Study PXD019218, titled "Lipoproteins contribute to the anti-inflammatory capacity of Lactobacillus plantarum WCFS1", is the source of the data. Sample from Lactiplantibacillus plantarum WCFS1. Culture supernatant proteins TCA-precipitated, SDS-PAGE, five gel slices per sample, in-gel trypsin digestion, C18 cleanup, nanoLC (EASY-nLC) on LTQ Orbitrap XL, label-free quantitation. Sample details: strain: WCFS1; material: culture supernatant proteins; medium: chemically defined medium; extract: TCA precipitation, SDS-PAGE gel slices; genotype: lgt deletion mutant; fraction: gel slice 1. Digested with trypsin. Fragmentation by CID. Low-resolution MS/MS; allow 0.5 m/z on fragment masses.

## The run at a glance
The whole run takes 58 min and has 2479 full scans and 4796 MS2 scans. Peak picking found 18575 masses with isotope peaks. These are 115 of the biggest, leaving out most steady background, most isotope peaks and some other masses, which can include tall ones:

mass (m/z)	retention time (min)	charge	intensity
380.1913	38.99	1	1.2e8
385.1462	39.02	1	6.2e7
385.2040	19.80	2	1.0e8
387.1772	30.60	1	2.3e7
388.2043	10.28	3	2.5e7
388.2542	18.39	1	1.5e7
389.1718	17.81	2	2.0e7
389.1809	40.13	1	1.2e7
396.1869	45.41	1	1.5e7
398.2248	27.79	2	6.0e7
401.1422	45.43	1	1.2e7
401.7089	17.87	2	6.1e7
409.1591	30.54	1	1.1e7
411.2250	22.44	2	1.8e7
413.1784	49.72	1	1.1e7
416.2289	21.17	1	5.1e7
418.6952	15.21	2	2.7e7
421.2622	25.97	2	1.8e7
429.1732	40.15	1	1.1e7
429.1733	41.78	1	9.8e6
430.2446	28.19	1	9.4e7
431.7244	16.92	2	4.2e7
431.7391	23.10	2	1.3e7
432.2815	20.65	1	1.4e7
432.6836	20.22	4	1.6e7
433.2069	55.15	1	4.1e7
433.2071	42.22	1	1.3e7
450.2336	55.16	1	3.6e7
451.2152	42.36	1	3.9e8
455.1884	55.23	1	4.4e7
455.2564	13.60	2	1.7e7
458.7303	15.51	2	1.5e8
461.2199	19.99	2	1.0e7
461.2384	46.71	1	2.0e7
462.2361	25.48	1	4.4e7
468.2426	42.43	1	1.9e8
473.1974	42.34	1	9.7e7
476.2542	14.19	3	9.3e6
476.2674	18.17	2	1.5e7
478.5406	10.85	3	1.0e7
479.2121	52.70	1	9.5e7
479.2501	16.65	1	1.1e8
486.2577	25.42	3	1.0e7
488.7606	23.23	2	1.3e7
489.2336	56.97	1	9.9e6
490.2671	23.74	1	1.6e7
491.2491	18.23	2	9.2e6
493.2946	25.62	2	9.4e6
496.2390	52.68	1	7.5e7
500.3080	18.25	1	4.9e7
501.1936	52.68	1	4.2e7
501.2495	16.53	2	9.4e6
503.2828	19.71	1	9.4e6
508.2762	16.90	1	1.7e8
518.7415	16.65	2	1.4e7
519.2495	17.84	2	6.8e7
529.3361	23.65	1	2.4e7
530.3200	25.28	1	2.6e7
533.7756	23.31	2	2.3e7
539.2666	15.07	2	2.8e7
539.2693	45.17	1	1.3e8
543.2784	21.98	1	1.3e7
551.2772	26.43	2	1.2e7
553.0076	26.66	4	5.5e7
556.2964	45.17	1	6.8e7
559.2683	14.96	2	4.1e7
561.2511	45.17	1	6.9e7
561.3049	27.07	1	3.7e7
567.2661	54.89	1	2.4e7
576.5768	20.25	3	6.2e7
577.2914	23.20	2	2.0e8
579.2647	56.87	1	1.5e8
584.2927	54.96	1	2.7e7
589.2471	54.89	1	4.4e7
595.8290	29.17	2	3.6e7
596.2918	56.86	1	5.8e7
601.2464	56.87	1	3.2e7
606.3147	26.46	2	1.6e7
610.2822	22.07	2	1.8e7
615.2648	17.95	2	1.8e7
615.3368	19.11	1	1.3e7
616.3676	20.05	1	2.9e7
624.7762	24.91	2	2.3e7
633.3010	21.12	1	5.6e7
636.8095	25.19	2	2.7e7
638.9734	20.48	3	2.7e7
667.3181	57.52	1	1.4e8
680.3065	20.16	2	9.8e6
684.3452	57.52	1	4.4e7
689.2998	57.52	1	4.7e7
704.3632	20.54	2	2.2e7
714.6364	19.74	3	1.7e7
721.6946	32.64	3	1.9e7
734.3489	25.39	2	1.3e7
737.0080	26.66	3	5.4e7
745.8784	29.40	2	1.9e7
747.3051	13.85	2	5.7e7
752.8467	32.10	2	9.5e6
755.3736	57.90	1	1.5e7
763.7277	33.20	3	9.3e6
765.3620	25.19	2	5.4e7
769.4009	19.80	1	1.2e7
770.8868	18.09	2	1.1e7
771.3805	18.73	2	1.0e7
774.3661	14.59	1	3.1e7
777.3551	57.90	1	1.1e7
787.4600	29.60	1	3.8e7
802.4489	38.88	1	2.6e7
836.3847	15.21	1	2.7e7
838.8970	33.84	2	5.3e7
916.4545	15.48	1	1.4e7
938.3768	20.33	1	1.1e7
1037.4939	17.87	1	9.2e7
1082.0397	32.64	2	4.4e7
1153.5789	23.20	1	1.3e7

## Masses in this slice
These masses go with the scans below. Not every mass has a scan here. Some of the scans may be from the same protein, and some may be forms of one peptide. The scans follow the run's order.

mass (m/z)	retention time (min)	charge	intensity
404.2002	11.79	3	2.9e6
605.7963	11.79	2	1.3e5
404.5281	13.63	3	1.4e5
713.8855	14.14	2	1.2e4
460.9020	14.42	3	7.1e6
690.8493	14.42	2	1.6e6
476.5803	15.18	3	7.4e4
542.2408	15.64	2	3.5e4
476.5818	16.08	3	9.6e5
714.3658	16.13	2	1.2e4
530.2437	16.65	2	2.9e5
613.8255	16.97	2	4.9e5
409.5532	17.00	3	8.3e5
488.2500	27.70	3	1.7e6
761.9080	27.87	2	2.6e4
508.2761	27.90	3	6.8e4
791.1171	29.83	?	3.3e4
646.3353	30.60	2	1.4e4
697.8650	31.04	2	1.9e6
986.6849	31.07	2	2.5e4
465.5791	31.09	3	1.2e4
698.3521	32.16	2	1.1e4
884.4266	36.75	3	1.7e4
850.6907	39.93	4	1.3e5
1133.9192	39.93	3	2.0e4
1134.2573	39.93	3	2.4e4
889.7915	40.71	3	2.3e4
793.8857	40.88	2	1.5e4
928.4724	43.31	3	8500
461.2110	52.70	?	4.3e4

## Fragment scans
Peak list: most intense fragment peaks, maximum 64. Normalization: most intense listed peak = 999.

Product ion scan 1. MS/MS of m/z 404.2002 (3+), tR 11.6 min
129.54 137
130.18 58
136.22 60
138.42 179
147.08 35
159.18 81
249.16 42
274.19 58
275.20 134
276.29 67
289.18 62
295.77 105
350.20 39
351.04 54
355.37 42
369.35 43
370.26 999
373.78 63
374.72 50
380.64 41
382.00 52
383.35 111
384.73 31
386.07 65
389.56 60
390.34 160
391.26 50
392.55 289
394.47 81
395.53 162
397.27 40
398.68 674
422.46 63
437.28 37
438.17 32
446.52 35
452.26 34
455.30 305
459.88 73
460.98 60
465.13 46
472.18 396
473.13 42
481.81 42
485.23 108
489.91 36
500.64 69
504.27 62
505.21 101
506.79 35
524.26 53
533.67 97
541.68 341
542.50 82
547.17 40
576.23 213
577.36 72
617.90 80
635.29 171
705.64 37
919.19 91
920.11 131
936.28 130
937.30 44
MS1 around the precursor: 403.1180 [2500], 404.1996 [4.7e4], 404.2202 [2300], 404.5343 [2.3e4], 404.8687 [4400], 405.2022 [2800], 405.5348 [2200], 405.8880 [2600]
Labelled peaks:
147.08	y1+ +K
275.20	y2+ +K
138.42	y2++
390.34	y3+ +D
576.23	y4+ +W
370.26	y5++ +Y
541.68	y8++ +NND
472.18	b4+
635.29	b5+ +Y
936.28	b7+ +WD
159.18	Imm-W
391.26	y3+ isotope
473.13	b4+ isotope
577.36	y4+ isotope
937.30	b7+ isotope
Likeliest peptide: KNNDYWDKK (prob. 99%)
Protein: Oligopeptide ABC transporter, substrate binding protein (oppA, F9UN51)

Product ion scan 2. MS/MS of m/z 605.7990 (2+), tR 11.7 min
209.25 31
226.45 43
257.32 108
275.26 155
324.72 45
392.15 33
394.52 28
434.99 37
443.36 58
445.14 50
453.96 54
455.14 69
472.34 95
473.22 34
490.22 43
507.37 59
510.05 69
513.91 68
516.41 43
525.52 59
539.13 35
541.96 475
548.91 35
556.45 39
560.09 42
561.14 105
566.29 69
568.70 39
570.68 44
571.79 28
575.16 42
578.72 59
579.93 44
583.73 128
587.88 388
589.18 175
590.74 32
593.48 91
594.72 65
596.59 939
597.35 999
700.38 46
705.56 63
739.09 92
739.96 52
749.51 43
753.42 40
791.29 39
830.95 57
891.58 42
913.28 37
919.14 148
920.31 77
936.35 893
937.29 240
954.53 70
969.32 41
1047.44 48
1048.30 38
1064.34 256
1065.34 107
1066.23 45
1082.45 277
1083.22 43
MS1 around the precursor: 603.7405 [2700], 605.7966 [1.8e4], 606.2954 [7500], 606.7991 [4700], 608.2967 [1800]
Same neutral mass as scan 1, at another charge and at about the same time. The peaks in common include scan 1's b4+, b7+, y2+ and y8++.
Labelled peaks:
275.26	y2+ +KK
739.09	y5+ +YWD
1082.45	y8+ +NND
541.96	y8++
472.34	b4+
936.35	b7+ +YWD
1064.34	b8+ +K
257.32	y2-H2O+
455.14	b4-NH3+
919.14	b7-NH3+
1047.44	b8-NH3+
596.59	parent-H2O++
473.22	b4+ isotope
739.96	y5+ isotope
920.31	b7-NH3+ isotope
937.29	b7+ isotope
1048.30	b8-NH3+ isotope
1065.34	b8+ isotope
Likeliest peptide: KNNDYWDKK (prob. 80%)
Protein: Oligopeptide ABC transporter, substrate binding protein (oppA, F9UN51), if the peptide is right

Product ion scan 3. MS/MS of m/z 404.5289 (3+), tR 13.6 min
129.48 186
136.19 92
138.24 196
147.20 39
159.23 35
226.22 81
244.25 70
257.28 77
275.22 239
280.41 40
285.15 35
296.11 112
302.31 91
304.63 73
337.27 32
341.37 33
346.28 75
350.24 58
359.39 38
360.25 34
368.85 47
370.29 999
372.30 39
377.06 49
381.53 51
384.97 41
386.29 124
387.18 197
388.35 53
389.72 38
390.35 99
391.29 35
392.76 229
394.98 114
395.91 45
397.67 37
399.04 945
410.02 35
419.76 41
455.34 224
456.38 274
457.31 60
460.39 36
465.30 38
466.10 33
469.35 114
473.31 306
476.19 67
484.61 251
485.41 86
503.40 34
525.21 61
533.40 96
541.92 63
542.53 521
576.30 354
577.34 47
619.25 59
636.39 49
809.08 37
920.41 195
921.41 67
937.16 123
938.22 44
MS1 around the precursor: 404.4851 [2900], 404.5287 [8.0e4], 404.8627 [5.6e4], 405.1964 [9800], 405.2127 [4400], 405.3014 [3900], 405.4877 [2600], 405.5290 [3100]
Relative to scan 1, this peptide measures about 0.99 Da heavier. The peaks in common include scan 1's y1+, y2+, y2++, y3+, y4+ and y5++.
Labelled peaks:
147.20	y1+ +K
275.22	y2+ +K
138.24	y2++
390.35	y3+ +D
576.30	y4+ +W
370.29	y5++ +Y
484.61	y7++ +ND
542.53	y8++ +N(+0.98)
244.25	b2+ +KN(+0.98)
473.31	b4+ +ND
636.39	b5+ +Y
937.16	b7+ +WD
469.35	b7++
372.30	y3-H2O+
226.22	b2-H2O+
533.40	b8++ or y8-H2O++
136.19	Imm-Y
159.23	Imm-W
391.29	y3+ isotope
577.34	y4+ isotope
938.22	b7+ isotope
Likeliest peptide: KN(+0.98)NDYWDKK (prob. 85%); KNN(+0.98)DYWDKK (prob. 15%)
Localization is not certain.
Protein: Oligopeptide ABC transporter, substrate binding protein (oppA, F9UN51)

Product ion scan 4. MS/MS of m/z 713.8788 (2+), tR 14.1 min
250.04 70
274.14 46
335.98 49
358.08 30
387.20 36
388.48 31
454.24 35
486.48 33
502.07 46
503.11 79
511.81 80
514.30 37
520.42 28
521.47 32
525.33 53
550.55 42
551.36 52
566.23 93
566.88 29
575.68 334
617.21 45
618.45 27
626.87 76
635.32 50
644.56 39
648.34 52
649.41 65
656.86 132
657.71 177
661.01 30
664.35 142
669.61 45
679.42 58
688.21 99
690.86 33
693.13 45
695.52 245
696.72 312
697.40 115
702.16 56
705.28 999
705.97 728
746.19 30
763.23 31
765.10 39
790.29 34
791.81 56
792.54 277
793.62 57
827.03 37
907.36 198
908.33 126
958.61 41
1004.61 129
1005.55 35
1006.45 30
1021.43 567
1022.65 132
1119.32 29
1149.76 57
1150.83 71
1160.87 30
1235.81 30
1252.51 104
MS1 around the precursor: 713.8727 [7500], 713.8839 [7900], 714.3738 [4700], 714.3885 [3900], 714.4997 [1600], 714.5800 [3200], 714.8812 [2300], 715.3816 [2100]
Labelled peaks:
274.14	y2+ +VR
387.20	y3+ +L
664.35	y5+ +NY
792.54	y6+ +K
907.36	y7+ +D
454.24	y7++
1021.43	y8+ +N
575.68	y9++ +K
656.86	y10++ +Y
635.32	b5+
763.23	b6+ +K
1252.51	b10+
566.23	y9-H2O++
502.07	b4-H2O+
503.11	b4-NH3+
617.21	b5-H2O+
746.19	b6-NH3+
250.04	a2+
793.62	y6+ isotope
908.33	y7+ isotope
Likeliest peptide: NYKNDKNYLVR (prob. 99%)
Protein: Oligopeptide ABC transporter, substrate binding protein (oppA, F9UN51)

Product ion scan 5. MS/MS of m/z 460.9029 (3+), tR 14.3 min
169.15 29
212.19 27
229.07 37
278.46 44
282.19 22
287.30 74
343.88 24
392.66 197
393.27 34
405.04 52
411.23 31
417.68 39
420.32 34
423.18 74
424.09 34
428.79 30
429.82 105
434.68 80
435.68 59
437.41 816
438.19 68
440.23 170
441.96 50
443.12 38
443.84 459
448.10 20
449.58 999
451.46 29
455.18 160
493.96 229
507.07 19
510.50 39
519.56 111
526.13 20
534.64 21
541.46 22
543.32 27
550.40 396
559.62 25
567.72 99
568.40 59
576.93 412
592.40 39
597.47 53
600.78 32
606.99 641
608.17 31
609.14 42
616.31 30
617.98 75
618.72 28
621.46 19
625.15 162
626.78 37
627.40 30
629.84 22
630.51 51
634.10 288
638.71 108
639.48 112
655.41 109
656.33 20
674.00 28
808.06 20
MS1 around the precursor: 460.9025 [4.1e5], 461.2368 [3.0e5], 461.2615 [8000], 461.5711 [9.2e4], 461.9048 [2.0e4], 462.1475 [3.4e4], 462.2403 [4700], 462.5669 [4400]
Labelled peaks:
287.30	y5++
437.41	y7++ +WD
519.56	y8++ +Y
576.93	y9++ +D
634.10	y10++ +N
229.07	b2+ +NN
617.98	b10++
455.18	parent-H2O+++
Likeliest peptide: NNDYWDKKAVK (prob. 98%)
Protein: Oligopeptide ABC transporter, substrate binding protein (oppA, F9UN51)

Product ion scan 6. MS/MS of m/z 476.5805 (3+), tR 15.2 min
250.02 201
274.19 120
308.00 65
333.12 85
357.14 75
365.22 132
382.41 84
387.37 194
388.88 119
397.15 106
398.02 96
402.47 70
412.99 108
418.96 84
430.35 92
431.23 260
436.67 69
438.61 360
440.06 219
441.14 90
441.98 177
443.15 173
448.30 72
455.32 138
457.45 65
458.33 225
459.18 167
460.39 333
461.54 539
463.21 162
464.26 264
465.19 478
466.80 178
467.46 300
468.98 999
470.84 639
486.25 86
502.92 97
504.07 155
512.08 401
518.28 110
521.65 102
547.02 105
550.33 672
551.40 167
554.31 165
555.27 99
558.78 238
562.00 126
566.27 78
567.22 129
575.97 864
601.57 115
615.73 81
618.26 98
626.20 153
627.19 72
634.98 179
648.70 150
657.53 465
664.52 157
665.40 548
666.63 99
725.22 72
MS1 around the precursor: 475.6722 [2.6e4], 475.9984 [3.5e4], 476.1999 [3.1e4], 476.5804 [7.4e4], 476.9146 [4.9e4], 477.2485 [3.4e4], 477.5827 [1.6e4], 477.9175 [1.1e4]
Compared with scan 4, this peptide measures about 0.98 Da heavier. The peaks in common include scan 4's y2+, y3+ and y9++.
Labelled peaks:
274.19	y2+ +VR
387.37	y3+ +L
550.33	y4+ +Y
665.40	y5+ +N(+0.98)
333.12	y5++
397.15	y6++ +K
512.08	y8++ +ND
575.97	y9++ +K
657.53	y10++ +Y
438.61	y10+++
382.41	b6++
440.06	b7++ +N(+0.98)
470.84	parent-H2O+++
551.40	y4+ isotope
Likeliest peptide: NYKNDKN(+0.98)YLVR (prob. 98%)
Protein: Oligopeptide ABC transporter, substrate binding protein (oppA, F9UN51)

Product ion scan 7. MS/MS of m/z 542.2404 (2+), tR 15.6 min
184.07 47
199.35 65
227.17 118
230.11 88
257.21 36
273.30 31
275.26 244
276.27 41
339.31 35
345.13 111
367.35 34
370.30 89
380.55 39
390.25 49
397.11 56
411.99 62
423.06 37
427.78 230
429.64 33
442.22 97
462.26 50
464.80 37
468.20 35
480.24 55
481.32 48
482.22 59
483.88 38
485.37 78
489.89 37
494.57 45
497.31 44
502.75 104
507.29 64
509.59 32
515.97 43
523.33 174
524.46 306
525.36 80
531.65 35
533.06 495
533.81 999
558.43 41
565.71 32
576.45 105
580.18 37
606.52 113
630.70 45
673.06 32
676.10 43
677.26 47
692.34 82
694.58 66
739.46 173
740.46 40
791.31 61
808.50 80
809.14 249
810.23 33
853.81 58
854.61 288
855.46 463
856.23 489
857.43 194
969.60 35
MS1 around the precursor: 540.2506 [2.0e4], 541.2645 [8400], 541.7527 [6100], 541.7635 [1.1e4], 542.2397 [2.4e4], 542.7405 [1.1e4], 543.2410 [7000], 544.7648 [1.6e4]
Compared with scan 3, this peptide measures about 128.10 Da lighter. Shared peaks include scan 3's y2+, y3+, y4+ and y5++. Shifted by that mass: that scan's b4+ to 345.13 (b3+ here), b7+ to 809.14 (b6+ here).
Labelled peaks:
275.26	y2+ +KK
390.25	y3+ +D
576.45	y4+ +W
739.46	y5+ +Y
370.30	y5++
854.61	y6+ +D
427.78	y6++
969.60	y7+ +N(+0.98)
230.11	b2+ +NN(+0.98)
345.13	b3+ +D
809.14	b6+ +YWD
257.21	y2-H2O+
558.43	y4-H2O+
677.26	b5-NH3+
791.31	b6-H2O+
480.24	a4+
533.06	parent-H2O++
740.46	y5+ isotope
810.23	b6+ isotope
Likeliest peptide: NN(+0.98)DYWDKK (prob. 90%); N(+0.98)NDYWDKK (prob. 10%)
Localization is not certain.
Protein: Oligopeptide ABC transporter, substrate binding protein (oppA, F9UN51)

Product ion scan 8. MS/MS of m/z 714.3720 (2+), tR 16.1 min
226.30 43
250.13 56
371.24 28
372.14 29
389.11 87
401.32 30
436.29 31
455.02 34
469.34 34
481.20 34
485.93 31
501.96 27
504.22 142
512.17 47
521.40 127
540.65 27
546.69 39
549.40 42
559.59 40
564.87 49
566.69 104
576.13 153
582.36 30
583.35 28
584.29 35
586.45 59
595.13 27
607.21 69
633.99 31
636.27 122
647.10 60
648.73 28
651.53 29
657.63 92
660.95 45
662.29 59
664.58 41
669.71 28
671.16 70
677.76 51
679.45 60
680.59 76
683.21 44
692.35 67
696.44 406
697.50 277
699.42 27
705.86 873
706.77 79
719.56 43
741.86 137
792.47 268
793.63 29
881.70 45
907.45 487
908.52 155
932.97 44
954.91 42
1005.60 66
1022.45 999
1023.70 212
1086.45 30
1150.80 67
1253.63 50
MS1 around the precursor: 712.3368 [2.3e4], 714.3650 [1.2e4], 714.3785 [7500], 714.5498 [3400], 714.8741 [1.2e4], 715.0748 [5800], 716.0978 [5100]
Compared with scan 4, this peptide measures about 0.99 Da heavier. Recurring here: scan 4's y6+, y7+ and y9++.
Labelled peaks:
792.47	y6+
907.45	y7+ +D
1022.45	y8+ +N(+0.98)
576.13	y9++ +K
657.63	y10++ +Y
636.27	b5+
1253.63	b10+
389.11	b3-NH3+
504.22	b4-NH3+
250.13	a2+
521.40	b4+ or b8++
793.63	y6+ isotope
908.52	y7+ isotope
Likeliest peptide: NYKN(+0.98)DKNYLVR (prob. 98%)
Protein: Oligopeptide ABC transporter, substrate binding protein (oppA, F9UN51)

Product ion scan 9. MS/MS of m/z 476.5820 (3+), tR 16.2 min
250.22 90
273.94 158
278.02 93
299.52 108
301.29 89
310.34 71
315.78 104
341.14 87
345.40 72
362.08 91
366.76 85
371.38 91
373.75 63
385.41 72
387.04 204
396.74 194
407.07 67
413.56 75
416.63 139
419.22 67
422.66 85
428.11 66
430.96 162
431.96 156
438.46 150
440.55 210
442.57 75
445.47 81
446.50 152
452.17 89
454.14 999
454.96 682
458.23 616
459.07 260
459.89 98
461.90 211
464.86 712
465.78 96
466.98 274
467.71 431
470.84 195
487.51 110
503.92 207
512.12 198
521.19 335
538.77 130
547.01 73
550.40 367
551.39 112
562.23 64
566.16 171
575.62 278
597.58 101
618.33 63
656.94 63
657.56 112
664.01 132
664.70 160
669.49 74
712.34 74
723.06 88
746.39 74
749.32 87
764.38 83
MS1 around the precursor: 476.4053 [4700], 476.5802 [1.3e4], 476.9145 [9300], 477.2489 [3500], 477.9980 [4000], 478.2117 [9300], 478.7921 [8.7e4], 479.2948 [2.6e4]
Same precursor as scan 6. A modification may sit on another residue here, which would move the fragments between the two sites. Shared peaks include scan 6's y3+, y4+, y6++ and y10++.
Labelled peaks:
387.04	y3+ +LVR
550.40	y4+ +Y
396.74	y6++ +KN
454.14	y7++ +D
657.56	y10++ +YKN(+0.98)
278.02	b2+ +NY
764.38	b6+
746.39	b6-H2O+
373.75	b6-H2O++
521.19	b4+ or b8++
470.84	parent-H2O+++
551.39	y4+ isotope
Likeliest peptide: NYKN(+0.98)DKNYLVR (prob. 75%); N(+0.98)YKNDKNYLVR (prob. 15%)
Localization is not certain.
Protein: Oligopeptide ABC transporter, substrate binding protein (oppA, F9UN51)

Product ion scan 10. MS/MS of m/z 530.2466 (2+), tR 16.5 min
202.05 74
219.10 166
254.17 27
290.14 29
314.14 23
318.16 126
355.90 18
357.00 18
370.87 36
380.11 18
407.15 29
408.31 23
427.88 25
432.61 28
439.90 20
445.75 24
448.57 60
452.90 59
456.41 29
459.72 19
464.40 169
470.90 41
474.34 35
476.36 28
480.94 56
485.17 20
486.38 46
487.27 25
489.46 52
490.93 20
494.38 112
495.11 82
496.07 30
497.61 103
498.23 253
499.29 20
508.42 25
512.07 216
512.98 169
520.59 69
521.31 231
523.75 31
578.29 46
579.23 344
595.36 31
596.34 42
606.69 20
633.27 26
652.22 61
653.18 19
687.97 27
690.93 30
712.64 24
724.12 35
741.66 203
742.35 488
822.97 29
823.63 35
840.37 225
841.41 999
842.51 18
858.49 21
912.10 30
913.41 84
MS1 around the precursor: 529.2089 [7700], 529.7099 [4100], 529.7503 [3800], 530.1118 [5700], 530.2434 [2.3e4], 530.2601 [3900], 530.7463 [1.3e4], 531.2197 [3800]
Labelled peaks:
407.15	y3+ +PYK
464.40	y4+ +G
579.23	y5+ +N(+0.98)
742.35	y6+ +Y
841.41	y7+ +V
495.11	y8++ +M(+15.99)
219.10	b2+ +AM(+15.99)
318.16	b3+ +V
596.34	b5+ +YN(+0.98)
913.41	b8+ +GPY
578.29	b5-H2O+
521.31	parent-H2O++
842.51	y7+ isotope
Likeliest peptide: AM(+15.99)VYN(+0.98)GPYK (prob. 99%)
Protein: Oligopeptide ABC transporter, substrate binding protein (oppA, F9UN51)

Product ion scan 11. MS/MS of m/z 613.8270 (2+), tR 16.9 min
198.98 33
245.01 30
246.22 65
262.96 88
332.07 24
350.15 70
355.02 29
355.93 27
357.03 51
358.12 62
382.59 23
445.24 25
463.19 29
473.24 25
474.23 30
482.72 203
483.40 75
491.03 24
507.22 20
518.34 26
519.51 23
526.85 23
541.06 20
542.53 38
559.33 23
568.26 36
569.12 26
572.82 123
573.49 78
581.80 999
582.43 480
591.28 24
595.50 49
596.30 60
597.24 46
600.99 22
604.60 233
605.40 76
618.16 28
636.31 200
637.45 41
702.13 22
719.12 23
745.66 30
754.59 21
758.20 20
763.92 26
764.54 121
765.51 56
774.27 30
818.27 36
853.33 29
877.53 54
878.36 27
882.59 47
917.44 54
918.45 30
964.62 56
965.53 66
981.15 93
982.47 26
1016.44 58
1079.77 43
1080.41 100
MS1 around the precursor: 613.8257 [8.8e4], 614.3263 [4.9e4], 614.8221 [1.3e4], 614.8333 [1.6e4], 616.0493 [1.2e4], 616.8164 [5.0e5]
Labelled peaks:
246.22	y2+ +VK
473.24	y4+ +QV
636.31	y5+ +Y
764.54	y6+ +K
877.53	y7+ +I
482.72	y8++ +S
262.96	b2+ +M(+15.99)D
350.15	b3+ +S
463.19	b4+ +I
591.28	b5+ +K
981.15	b8+ +YQV
1080.41	b9+ +V
245.01	b2-H2O+
332.07	b3-H2O+
445.24	b4-H2O+
604.60	parent-H2O++
637.45	y5+ isotope
765.51	y6+ isotope
878.36	y7+ isotope
Likeliest peptide: M(+15.99)DSIKYQVVK (prob. 99%)
Protein: Oligopeptide ABC transporter, substrate binding protein (oppA, F9UN51)

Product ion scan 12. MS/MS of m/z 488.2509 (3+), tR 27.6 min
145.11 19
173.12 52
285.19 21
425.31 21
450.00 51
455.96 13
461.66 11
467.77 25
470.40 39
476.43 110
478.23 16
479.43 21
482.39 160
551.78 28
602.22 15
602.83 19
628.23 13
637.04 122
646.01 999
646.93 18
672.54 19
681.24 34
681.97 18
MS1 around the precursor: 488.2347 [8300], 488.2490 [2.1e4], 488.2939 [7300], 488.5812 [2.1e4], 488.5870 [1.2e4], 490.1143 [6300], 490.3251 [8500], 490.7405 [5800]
Labelled peaks:
551.78	y8++
646.01	y10++ +ST
681.24	y11++ +A
173.12	b2+ +TA
285.19	y2-H2O+
637.04	y10-H2O++
482.39	parent-H2O+++
Likeliest peptide: TASTFYVEFNRK (prob. 90%)
Protein: Oligopeptide ABC transporter, substrate binding protein (oppA, F9UN51)

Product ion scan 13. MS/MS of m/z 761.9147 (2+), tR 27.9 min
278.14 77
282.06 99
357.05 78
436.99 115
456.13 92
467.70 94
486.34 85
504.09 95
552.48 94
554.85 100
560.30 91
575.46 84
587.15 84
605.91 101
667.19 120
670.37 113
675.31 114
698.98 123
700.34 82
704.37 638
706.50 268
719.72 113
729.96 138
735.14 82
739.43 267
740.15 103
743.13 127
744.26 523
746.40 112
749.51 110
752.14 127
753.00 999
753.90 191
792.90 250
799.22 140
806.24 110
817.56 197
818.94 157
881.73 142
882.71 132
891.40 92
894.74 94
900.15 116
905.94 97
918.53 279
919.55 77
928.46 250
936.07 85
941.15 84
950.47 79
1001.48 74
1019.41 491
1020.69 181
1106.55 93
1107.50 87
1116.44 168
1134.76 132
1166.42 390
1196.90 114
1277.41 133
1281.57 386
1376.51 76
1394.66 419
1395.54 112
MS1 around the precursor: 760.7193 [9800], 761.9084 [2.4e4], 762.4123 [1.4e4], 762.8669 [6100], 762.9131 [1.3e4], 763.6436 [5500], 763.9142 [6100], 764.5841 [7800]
Labelled peaks:
704.37	y6+
817.56	y7+ +L
918.53	y8+ +T
1019.41	y9+ +T
1166.42	y10+ +F
1281.57	y11+ +D
1394.66	y12+ +L
504.09	b4+
706.50	b6+ +TT
1020.69	b9+ +LSN
1001.48	y9-H2O+
486.34	b4-H2O+
753.00	parent-H2O++
919.55	y8+ isotope
1395.54	y12+ isotope
Likeliest peptide: KLDFTTLSNEQVK (prob. 99%)
Protein: Oligopeptide ABC transporter, substrate binding protein (oppA, F9UN51)

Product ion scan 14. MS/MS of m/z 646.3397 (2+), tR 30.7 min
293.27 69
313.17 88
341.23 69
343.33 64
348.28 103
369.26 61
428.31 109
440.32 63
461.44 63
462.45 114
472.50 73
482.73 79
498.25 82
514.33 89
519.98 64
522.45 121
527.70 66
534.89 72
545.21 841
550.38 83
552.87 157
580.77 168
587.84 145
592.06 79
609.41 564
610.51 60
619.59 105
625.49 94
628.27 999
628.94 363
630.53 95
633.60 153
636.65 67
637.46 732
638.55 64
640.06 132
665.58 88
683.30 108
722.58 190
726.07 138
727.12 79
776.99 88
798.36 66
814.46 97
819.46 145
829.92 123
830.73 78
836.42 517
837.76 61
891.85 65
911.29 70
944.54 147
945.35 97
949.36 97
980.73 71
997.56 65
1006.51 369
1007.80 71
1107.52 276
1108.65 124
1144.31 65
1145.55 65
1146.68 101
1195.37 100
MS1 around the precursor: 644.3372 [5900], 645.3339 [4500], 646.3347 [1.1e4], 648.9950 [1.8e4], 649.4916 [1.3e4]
Labelled peaks:
348.28	y3+ +SNK
462.45	y4+ +N
609.41	y5+ +F
722.58	y6+ +L
836.42	y7+ +N
949.36	y8+ +L
1006.51	y9+ +G
1107.52	y10+ +T
343.33	b4+
683.30	b7+ +LNL
944.54	b9+ +FN
819.46	y7-NH3+
428.31	a5+
637.46	parent-H2O++
610.51	y5+ isotope
945.35	b9+ isotope
1108.65	y10+ isotope
Likeliest peptide: PSTGLNLFNSNK (prob. 99%)
Protein: Oligopeptide ABC transporter, substrate binding protein (oppA, F9UN51)

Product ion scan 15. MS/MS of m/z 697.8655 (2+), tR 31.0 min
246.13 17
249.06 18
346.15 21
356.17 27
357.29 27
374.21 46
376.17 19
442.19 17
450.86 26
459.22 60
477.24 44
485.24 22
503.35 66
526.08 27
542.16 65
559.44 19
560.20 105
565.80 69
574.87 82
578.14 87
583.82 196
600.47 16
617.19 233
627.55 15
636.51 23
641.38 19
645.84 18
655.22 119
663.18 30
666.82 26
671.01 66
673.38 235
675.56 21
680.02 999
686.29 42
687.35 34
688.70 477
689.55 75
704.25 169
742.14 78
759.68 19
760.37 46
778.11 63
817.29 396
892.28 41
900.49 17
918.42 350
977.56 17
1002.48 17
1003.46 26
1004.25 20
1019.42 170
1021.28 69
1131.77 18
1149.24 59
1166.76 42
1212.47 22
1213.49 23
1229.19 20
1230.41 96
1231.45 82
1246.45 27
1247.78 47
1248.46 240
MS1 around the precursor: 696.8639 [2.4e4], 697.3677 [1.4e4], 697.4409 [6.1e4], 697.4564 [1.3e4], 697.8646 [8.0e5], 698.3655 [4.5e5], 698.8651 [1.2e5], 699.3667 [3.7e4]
Relative to scan 13, this peptide measures about 128.10 Da lighter. The peaks in common include that scan's y6+, y7+, y8+ and y9+. Moved by the same mass: that scan's b6+ to 578.14 (b5+ here), b9+ to 892.28 (b8+ here).
Labelled peaks:
246.13	y2+ +VK
374.21	y3+ +Q
617.19	y5+ +NE
704.25	y6+ +S
817.29	y7+ +L
918.42	y8+ +T
1019.42	y9+ +T
583.82	y10++ +F
477.24	b4+
578.14	b5+ +T
892.28	b8+ +LSN
1021.28	b9+ +E
1248.46	b11+ +QV
356.17	y3-H2O+
485.24	y4-H2O+
686.29	y6-H2O+
574.87	y10-H2O++
459.22	b4-H2O+
560.20	b5-H2O+
760.37	b7-H2O+
1003.46	b9-H2O+
1230.41	b11-H2O+
688.70	parent-H2O++
Likeliest peptide: LDFTTLSNEQVK (prob. 99%)
Protein: Oligopeptide ABC transporter, substrate binding protein (oppA, F9UN51)

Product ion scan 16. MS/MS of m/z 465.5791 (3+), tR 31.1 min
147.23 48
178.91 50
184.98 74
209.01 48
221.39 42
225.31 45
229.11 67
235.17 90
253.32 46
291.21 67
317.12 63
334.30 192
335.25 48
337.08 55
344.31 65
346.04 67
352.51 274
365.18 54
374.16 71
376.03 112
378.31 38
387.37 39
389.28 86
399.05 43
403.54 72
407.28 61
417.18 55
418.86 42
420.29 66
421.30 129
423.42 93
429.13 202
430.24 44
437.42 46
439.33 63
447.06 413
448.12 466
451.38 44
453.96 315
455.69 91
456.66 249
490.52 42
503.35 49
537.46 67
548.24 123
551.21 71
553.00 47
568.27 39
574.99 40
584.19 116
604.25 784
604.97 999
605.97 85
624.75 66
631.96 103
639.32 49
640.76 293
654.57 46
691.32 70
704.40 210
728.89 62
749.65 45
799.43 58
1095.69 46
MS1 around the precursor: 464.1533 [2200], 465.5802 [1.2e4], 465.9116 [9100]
The same neutral mass as scan 15, in a different charge state and at about the same time. Recurring here: scan 15's y3+, y6+ and y10++.
Labelled peaks:
147.23	y1+ +K
374.16	y3+ +QV
503.35	y4+ +E
704.40	y6+ +SN
352.51	y6++
584.19	y10++
376.03	b3+ +LDF
691.32	b6+ +TTL
447.06	b8++ +SN
624.75	b11++ +EQV
Likeliest peptide: LDFTTLSNEQVK (prob. 90%)
Protein: Oligopeptide ABC transporter, substrate binding protein (oppA, F9UN51)

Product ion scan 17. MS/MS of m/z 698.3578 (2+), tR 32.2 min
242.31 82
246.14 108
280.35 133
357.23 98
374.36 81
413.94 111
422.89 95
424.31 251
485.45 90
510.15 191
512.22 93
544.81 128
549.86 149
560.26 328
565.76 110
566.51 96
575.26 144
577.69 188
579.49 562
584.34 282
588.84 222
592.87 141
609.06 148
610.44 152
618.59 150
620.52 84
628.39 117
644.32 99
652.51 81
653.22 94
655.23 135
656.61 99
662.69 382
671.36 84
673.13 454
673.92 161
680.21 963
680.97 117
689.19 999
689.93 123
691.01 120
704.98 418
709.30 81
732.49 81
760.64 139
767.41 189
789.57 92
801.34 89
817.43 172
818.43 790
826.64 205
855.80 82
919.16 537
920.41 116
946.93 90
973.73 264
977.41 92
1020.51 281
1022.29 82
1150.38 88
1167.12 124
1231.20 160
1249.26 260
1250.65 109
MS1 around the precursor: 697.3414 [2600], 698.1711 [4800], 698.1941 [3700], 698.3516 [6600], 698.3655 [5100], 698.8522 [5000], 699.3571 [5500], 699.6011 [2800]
Labelled peaks:
246.14	y2+ +VK
704.98	y6+
818.43	y7+ +L
919.16	y8+ +T
1020.51	y9+ +T
584.34	y10++ +F
1022.29	b9+
1150.38	b10+ +Q
1249.26	b11+ +V
560.26	b5-H2O+
673.13	b6-H2O+
689.19	parent-H2O++
Likeliest peptide: LDFTTLSN(+0.98)EQVK (prob. 95%)
Protein: Oligopeptide ABC transporter, substrate binding protein (oppA, F9UN51)

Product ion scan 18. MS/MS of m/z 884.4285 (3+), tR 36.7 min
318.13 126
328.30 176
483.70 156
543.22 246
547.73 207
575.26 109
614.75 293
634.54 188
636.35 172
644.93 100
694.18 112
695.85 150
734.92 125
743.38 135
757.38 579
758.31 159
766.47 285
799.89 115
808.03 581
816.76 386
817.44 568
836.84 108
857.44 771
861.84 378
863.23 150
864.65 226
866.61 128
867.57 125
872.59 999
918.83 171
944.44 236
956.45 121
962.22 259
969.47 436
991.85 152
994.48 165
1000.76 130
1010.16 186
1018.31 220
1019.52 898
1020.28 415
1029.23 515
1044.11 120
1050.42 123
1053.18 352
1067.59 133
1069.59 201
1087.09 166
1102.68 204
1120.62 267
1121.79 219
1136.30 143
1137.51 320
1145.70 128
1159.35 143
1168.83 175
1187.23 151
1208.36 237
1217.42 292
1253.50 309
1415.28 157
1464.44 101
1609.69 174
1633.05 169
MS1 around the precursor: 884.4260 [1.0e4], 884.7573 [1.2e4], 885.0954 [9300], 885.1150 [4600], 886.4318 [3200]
Labelled peaks:
634.54	y5+
1019.52	y9+
1120.62	y10+ +T
1029.23	y18++
1217.42	y21++ +VYN
318.13	b3+ +AM(+15.99)V
766.47	b13++
816.76	b14++ +T
1053.18	b19++
1253.50	b22++ +WTL
1102.68	y10-H2O+
757.38	b13-H2O++
808.03	b14-H2O++
1044.11	b19-H2O++
644.93	b11++ or y11-H2O++
1000.76	y17++ or b18-H2O++
1137.51	b20-H2O++ or b20-NH3++
1121.79	y10+ isotope
Likeliest peptide: AM(+15.99)VYNGPYKM(+15.99)TGWTGTNLSWTLK (prob. 98%)
Protein: Oligopeptide ABC transporter, substrate binding protein (oppA, F9UN51)

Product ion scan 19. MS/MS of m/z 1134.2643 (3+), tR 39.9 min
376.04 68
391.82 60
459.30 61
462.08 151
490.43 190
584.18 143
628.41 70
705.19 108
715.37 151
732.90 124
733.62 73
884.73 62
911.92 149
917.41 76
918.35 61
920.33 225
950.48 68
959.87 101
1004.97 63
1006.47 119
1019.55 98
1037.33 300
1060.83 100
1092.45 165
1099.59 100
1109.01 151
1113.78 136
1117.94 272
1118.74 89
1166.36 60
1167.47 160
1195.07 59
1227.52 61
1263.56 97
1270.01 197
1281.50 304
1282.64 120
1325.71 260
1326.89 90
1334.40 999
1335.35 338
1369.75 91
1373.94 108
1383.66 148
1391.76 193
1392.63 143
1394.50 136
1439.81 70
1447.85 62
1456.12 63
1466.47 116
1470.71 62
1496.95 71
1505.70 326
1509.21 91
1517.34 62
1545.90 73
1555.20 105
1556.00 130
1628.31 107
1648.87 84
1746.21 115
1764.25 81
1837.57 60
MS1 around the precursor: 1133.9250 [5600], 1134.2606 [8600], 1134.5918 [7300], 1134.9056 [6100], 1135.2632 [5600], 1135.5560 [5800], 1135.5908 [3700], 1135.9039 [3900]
Labelled peaks:
1019.55	y9+
1166.36	y10+ +F
1281.50	y11+ +D
1394.50	y12+ +L
920.33	y16++
1334.40	y24++
1456.12	y26++ +KD
1505.70	y27++ +V
1555.20	y28++ +V
1037.33	y28+++
917.41	b8+
459.30	b8++
1060.83	b19++
1117.94	b20++ +D
1628.31	b29++
1263.56	y11-H2O+
1325.71	y24-H2O++
715.37	b6-H2O+
1109.01	b20-H2O++
462.08	a4+
705.19	a6+
1282.64	y11+ isotope
Likeliest peptide: YQVVKDPSTGLNLFNSN(+0.98)KLDFTTLSNEQVK (prob. 30%); YQVVKDPSTGLN(+0.98)LFNSNKLDFTTLSNEQVK (prob. 25%); YQVVKDPSTGLNLFN(+0.98)SNKLDFTTLSNEQVK (prob. 20%); YQVVKDPSTGLNLFNSNKLDFTTLSNEQVK selected as M+1 (prob. 15%)
Protein: Oligopeptide ABC transporter, substrate binding protein (oppA, F9UN51)

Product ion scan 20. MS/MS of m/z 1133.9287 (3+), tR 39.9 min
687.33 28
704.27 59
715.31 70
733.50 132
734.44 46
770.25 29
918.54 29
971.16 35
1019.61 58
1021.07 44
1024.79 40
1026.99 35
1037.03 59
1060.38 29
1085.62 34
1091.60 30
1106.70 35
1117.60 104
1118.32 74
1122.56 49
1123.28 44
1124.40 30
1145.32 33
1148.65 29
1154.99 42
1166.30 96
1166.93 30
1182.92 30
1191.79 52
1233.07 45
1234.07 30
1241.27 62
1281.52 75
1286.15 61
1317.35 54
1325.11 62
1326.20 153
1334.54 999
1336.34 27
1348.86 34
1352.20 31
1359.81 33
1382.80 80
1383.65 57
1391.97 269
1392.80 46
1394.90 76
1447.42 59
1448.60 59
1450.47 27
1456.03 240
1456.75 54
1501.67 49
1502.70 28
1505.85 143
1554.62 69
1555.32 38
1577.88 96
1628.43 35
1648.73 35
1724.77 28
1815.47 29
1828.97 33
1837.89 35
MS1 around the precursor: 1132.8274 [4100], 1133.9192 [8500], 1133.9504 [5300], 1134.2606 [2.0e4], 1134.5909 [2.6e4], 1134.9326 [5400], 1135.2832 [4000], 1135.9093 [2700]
Compared with scan 13, this peptide measures about 1876.95 Da heavier. Recurring here: scan 13's y6+, y8+, y9+, y10+, y11+ and y12+.
Labelled peaks:
704.27	y6+
918.54	y8+ +TL
1019.61	y9+ +T
1166.30	y10+ +F
1281.52	y11+ +D
1394.90	y12+ +L
1837.89	y16+
1106.70	y19++ +NLF
1334.54	y24++
1391.97	y25++ +D
1456.03	y26++ +K
733.50	b6+
1117.60	b20++
1348.86	b24++
1577.88	b28++
687.33	y6-NH3+
1148.65	y10-H2O+
734.44	b6+ isotope
Likeliest peptide: YQVVKDPSTGLNLFNSNKLDFTTLSNEQVK (prob. 99%)
Protein: Oligopeptide ABC transporter, substrate binding protein (oppA, F9UN51)

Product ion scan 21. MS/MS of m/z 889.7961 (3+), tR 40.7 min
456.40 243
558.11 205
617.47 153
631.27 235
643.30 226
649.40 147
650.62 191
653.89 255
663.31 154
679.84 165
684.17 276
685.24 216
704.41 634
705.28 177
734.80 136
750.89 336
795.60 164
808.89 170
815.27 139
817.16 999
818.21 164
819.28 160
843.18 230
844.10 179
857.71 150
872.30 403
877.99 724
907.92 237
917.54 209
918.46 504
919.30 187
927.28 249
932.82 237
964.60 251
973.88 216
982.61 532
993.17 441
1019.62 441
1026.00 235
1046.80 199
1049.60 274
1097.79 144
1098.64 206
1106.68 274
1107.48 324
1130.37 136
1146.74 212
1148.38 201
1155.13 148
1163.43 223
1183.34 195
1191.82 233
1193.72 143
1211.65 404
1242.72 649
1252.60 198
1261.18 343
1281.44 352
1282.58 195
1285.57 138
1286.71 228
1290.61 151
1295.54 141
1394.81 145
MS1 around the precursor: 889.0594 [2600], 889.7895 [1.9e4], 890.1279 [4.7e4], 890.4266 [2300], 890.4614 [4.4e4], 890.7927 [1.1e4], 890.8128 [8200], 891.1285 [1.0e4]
Relative to scan 20, the neutral mass is about 732.40 Da lighter. Shared peaks include that scan's y6+, y8+, y9+, y11+, y12+ and y19++. Moved by the same mass, divided by the ion's charge: that scan's b24++ to 982.61 (b18++ here), b28++ to 1211.65 (b22++ here).
Labelled peaks:
617.47	y5+
704.41	y6+ +S
817.16	y7+ +L
918.46	y8+ +T
1019.62	y9+ +T
1281.44	y11+ +DF
1394.81	y12+ +L
993.17	y17++
1049.60	y18++ +L
1106.68	y19++ +N
1163.43	y20++ +L
1191.82	y21++ +G
1285.57	y23++ +ST
857.71	y23+++
456.40	b5+
982.61	b18++
1026.00	b19++ +S
1211.65	b22++ +NEQ
1261.18	b23++ +V
705.28	y6+ isotope
818.21	y7+ isotope
919.30	y8+ isotope
1282.58	y11+ isotope
Likeliest peptide: PSTGLNLFNSNKLDFTTLSNEQVK (prob. 99%)
Protein: Oligopeptide ABC transporter, substrate binding protein (oppA, F9UN51)

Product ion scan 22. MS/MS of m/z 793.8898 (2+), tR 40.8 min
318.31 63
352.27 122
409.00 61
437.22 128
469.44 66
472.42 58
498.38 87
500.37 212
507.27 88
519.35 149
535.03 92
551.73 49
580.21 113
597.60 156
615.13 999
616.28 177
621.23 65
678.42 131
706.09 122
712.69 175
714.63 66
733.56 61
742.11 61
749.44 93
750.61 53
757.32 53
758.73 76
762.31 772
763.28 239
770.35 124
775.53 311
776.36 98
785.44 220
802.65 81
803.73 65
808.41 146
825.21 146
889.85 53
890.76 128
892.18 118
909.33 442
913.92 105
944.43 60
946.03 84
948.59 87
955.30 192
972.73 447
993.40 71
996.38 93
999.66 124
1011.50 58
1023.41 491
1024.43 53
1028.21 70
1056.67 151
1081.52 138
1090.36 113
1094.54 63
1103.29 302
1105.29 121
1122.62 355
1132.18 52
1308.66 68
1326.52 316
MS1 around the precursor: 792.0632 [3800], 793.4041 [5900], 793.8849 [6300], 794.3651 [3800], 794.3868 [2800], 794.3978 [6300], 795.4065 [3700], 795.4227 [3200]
Labelled peaks:
615.13	y5+
762.31	y6+ +F
909.33	y7+ +F
1023.41	y8+ +N
1122.62	y9+ +V
1326.52	y11+ +GF
318.31	b3+ +LM(+15.99)G
678.42	b6+ +FVN
825.21	b7+ +F
1308.66	y11-H2O+
808.41	b7-NH3+
955.30	b8-NH3+
437.22	a4+
944.43	a8+
616.28	y5+ isotope
763.28	y6+ isotope
1024.43	y8+ isotope
Likeliest peptide: LM(+15.99)GFVNFFPQNEK (prob. 99%)
Protein: Oligopeptide ABC transporter, substrate binding protein (oppA, F9UN51)

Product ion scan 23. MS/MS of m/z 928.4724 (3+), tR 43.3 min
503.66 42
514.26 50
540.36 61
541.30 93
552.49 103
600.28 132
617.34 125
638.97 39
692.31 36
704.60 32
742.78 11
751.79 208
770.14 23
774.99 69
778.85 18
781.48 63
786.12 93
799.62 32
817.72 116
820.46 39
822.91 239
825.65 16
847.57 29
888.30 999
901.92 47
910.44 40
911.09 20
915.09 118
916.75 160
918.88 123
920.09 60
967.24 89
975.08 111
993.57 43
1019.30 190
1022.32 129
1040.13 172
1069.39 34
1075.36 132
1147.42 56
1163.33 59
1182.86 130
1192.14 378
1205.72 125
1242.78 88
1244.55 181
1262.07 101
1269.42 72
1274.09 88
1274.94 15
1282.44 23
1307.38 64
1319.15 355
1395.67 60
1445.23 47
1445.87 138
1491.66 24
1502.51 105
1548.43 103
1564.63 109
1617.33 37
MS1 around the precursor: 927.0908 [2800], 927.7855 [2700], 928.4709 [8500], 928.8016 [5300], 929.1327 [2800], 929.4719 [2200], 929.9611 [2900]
Labelled peaks:
617.34	y5+
704.60	y6+ +S
993.57	y17++
1192.14	y21++
1242.78	y22++ +T
1147.42	b11+
751.79	b14++ +NKL
1205.72	b22++
1319.15	b24++ +QV
600.28	y5-NH3+
781.48	b8-NH3+
1244.55	b12-NH3+
975.08	b18-H2O++
Likeliest peptide: DPSTGLNLFN(+0.98)SNKLDFTTLSNEQVK (prob. 45%); DPSTGLNLFNSN(+0.98)KLDFTTLSNEQVK (prob. 35%)
Localization is not certain.
Protein: Oligopeptide ABC transporter, substrate binding protein (oppA, F9UN51)

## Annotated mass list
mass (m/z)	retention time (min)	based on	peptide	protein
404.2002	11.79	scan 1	KNNDYWDKK	oppA
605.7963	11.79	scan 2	KNNDYWDKK (uncertain)	oppA, if the peptide is right
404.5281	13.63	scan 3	KN(+0.98)NDYWDKK (site uncertain)	oppA
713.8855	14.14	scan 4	NYKNDKNYLVR	oppA
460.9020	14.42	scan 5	NNDYWDKKAVK	oppA
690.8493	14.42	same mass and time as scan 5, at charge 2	NNDYWDKKAVK	oppA
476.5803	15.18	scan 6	NYKNDKN(+0.98)YLVR	oppA
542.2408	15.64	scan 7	NN(+0.98)DYWDKK (site uncertain)	oppA
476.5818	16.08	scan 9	NYKN(+0.98)DKNYLVR (site uncertain)	oppA
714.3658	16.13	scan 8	NYKN(+0.98)DKNYLVR	oppA
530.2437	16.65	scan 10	AM(+15.99)VYN(+0.98)GPYK	oppA
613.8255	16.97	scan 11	M(+15.99)DSIKYQVVK	oppA
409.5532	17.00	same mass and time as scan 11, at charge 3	M(+15.99)DSIKYQVVK	oppA
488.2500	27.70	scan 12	TASTFYVEFNRK	oppA
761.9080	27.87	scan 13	KLDFTTLSNEQVK	oppA
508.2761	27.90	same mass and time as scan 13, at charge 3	KLDFTTLSNEQVK	oppA
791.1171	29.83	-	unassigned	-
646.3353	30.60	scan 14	PSTGLNLFNSNK	oppA
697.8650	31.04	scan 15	LDFTTLSNEQVK	oppA
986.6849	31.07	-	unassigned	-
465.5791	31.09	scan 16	LDFTTLSNEQVK	oppA
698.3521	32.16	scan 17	LDFTTLSN(+0.98)EQVK	oppA
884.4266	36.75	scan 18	AM(+15.99)VYNGPYKM(+15.99)TGWTGTNLSWTLK	oppA
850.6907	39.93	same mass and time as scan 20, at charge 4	YQVVKDPSTGLNLFNSNKLDFTTLSNEQVK	oppA
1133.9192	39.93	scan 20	YQVVKDPSTGLNLFNSNKLDFTTLSNEQVK	oppA
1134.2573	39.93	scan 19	YQVVKDPSTGLNLFNSN(+0.98)KLDFTTLSNEQVK (modification uncertain)	oppA
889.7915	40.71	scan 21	PSTGLNLFNSNKLDFTTLSNEQVK	oppA
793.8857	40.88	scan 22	LM(+15.99)GFVNFFPQNEK	oppA
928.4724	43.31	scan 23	DPSTGLNLFN(+0.98)SNKLDFTTLSNEQVK (site uncertain)	oppA
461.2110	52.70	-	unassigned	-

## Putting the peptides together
- Scans 1, 3, 4, 5, 6, 7, 8, 9, 10, 11, 12, 13, 14, 15, 16, 17, 18, 19, 20, 21, 22 and 23: 15 peptides of Oligopeptide ABC transporter, substrate binding protein (oppA, F9UN51). These scans cover residues 178-190, 205-285 and 287-298 of its 547 residues. Scan 2 may belong here too.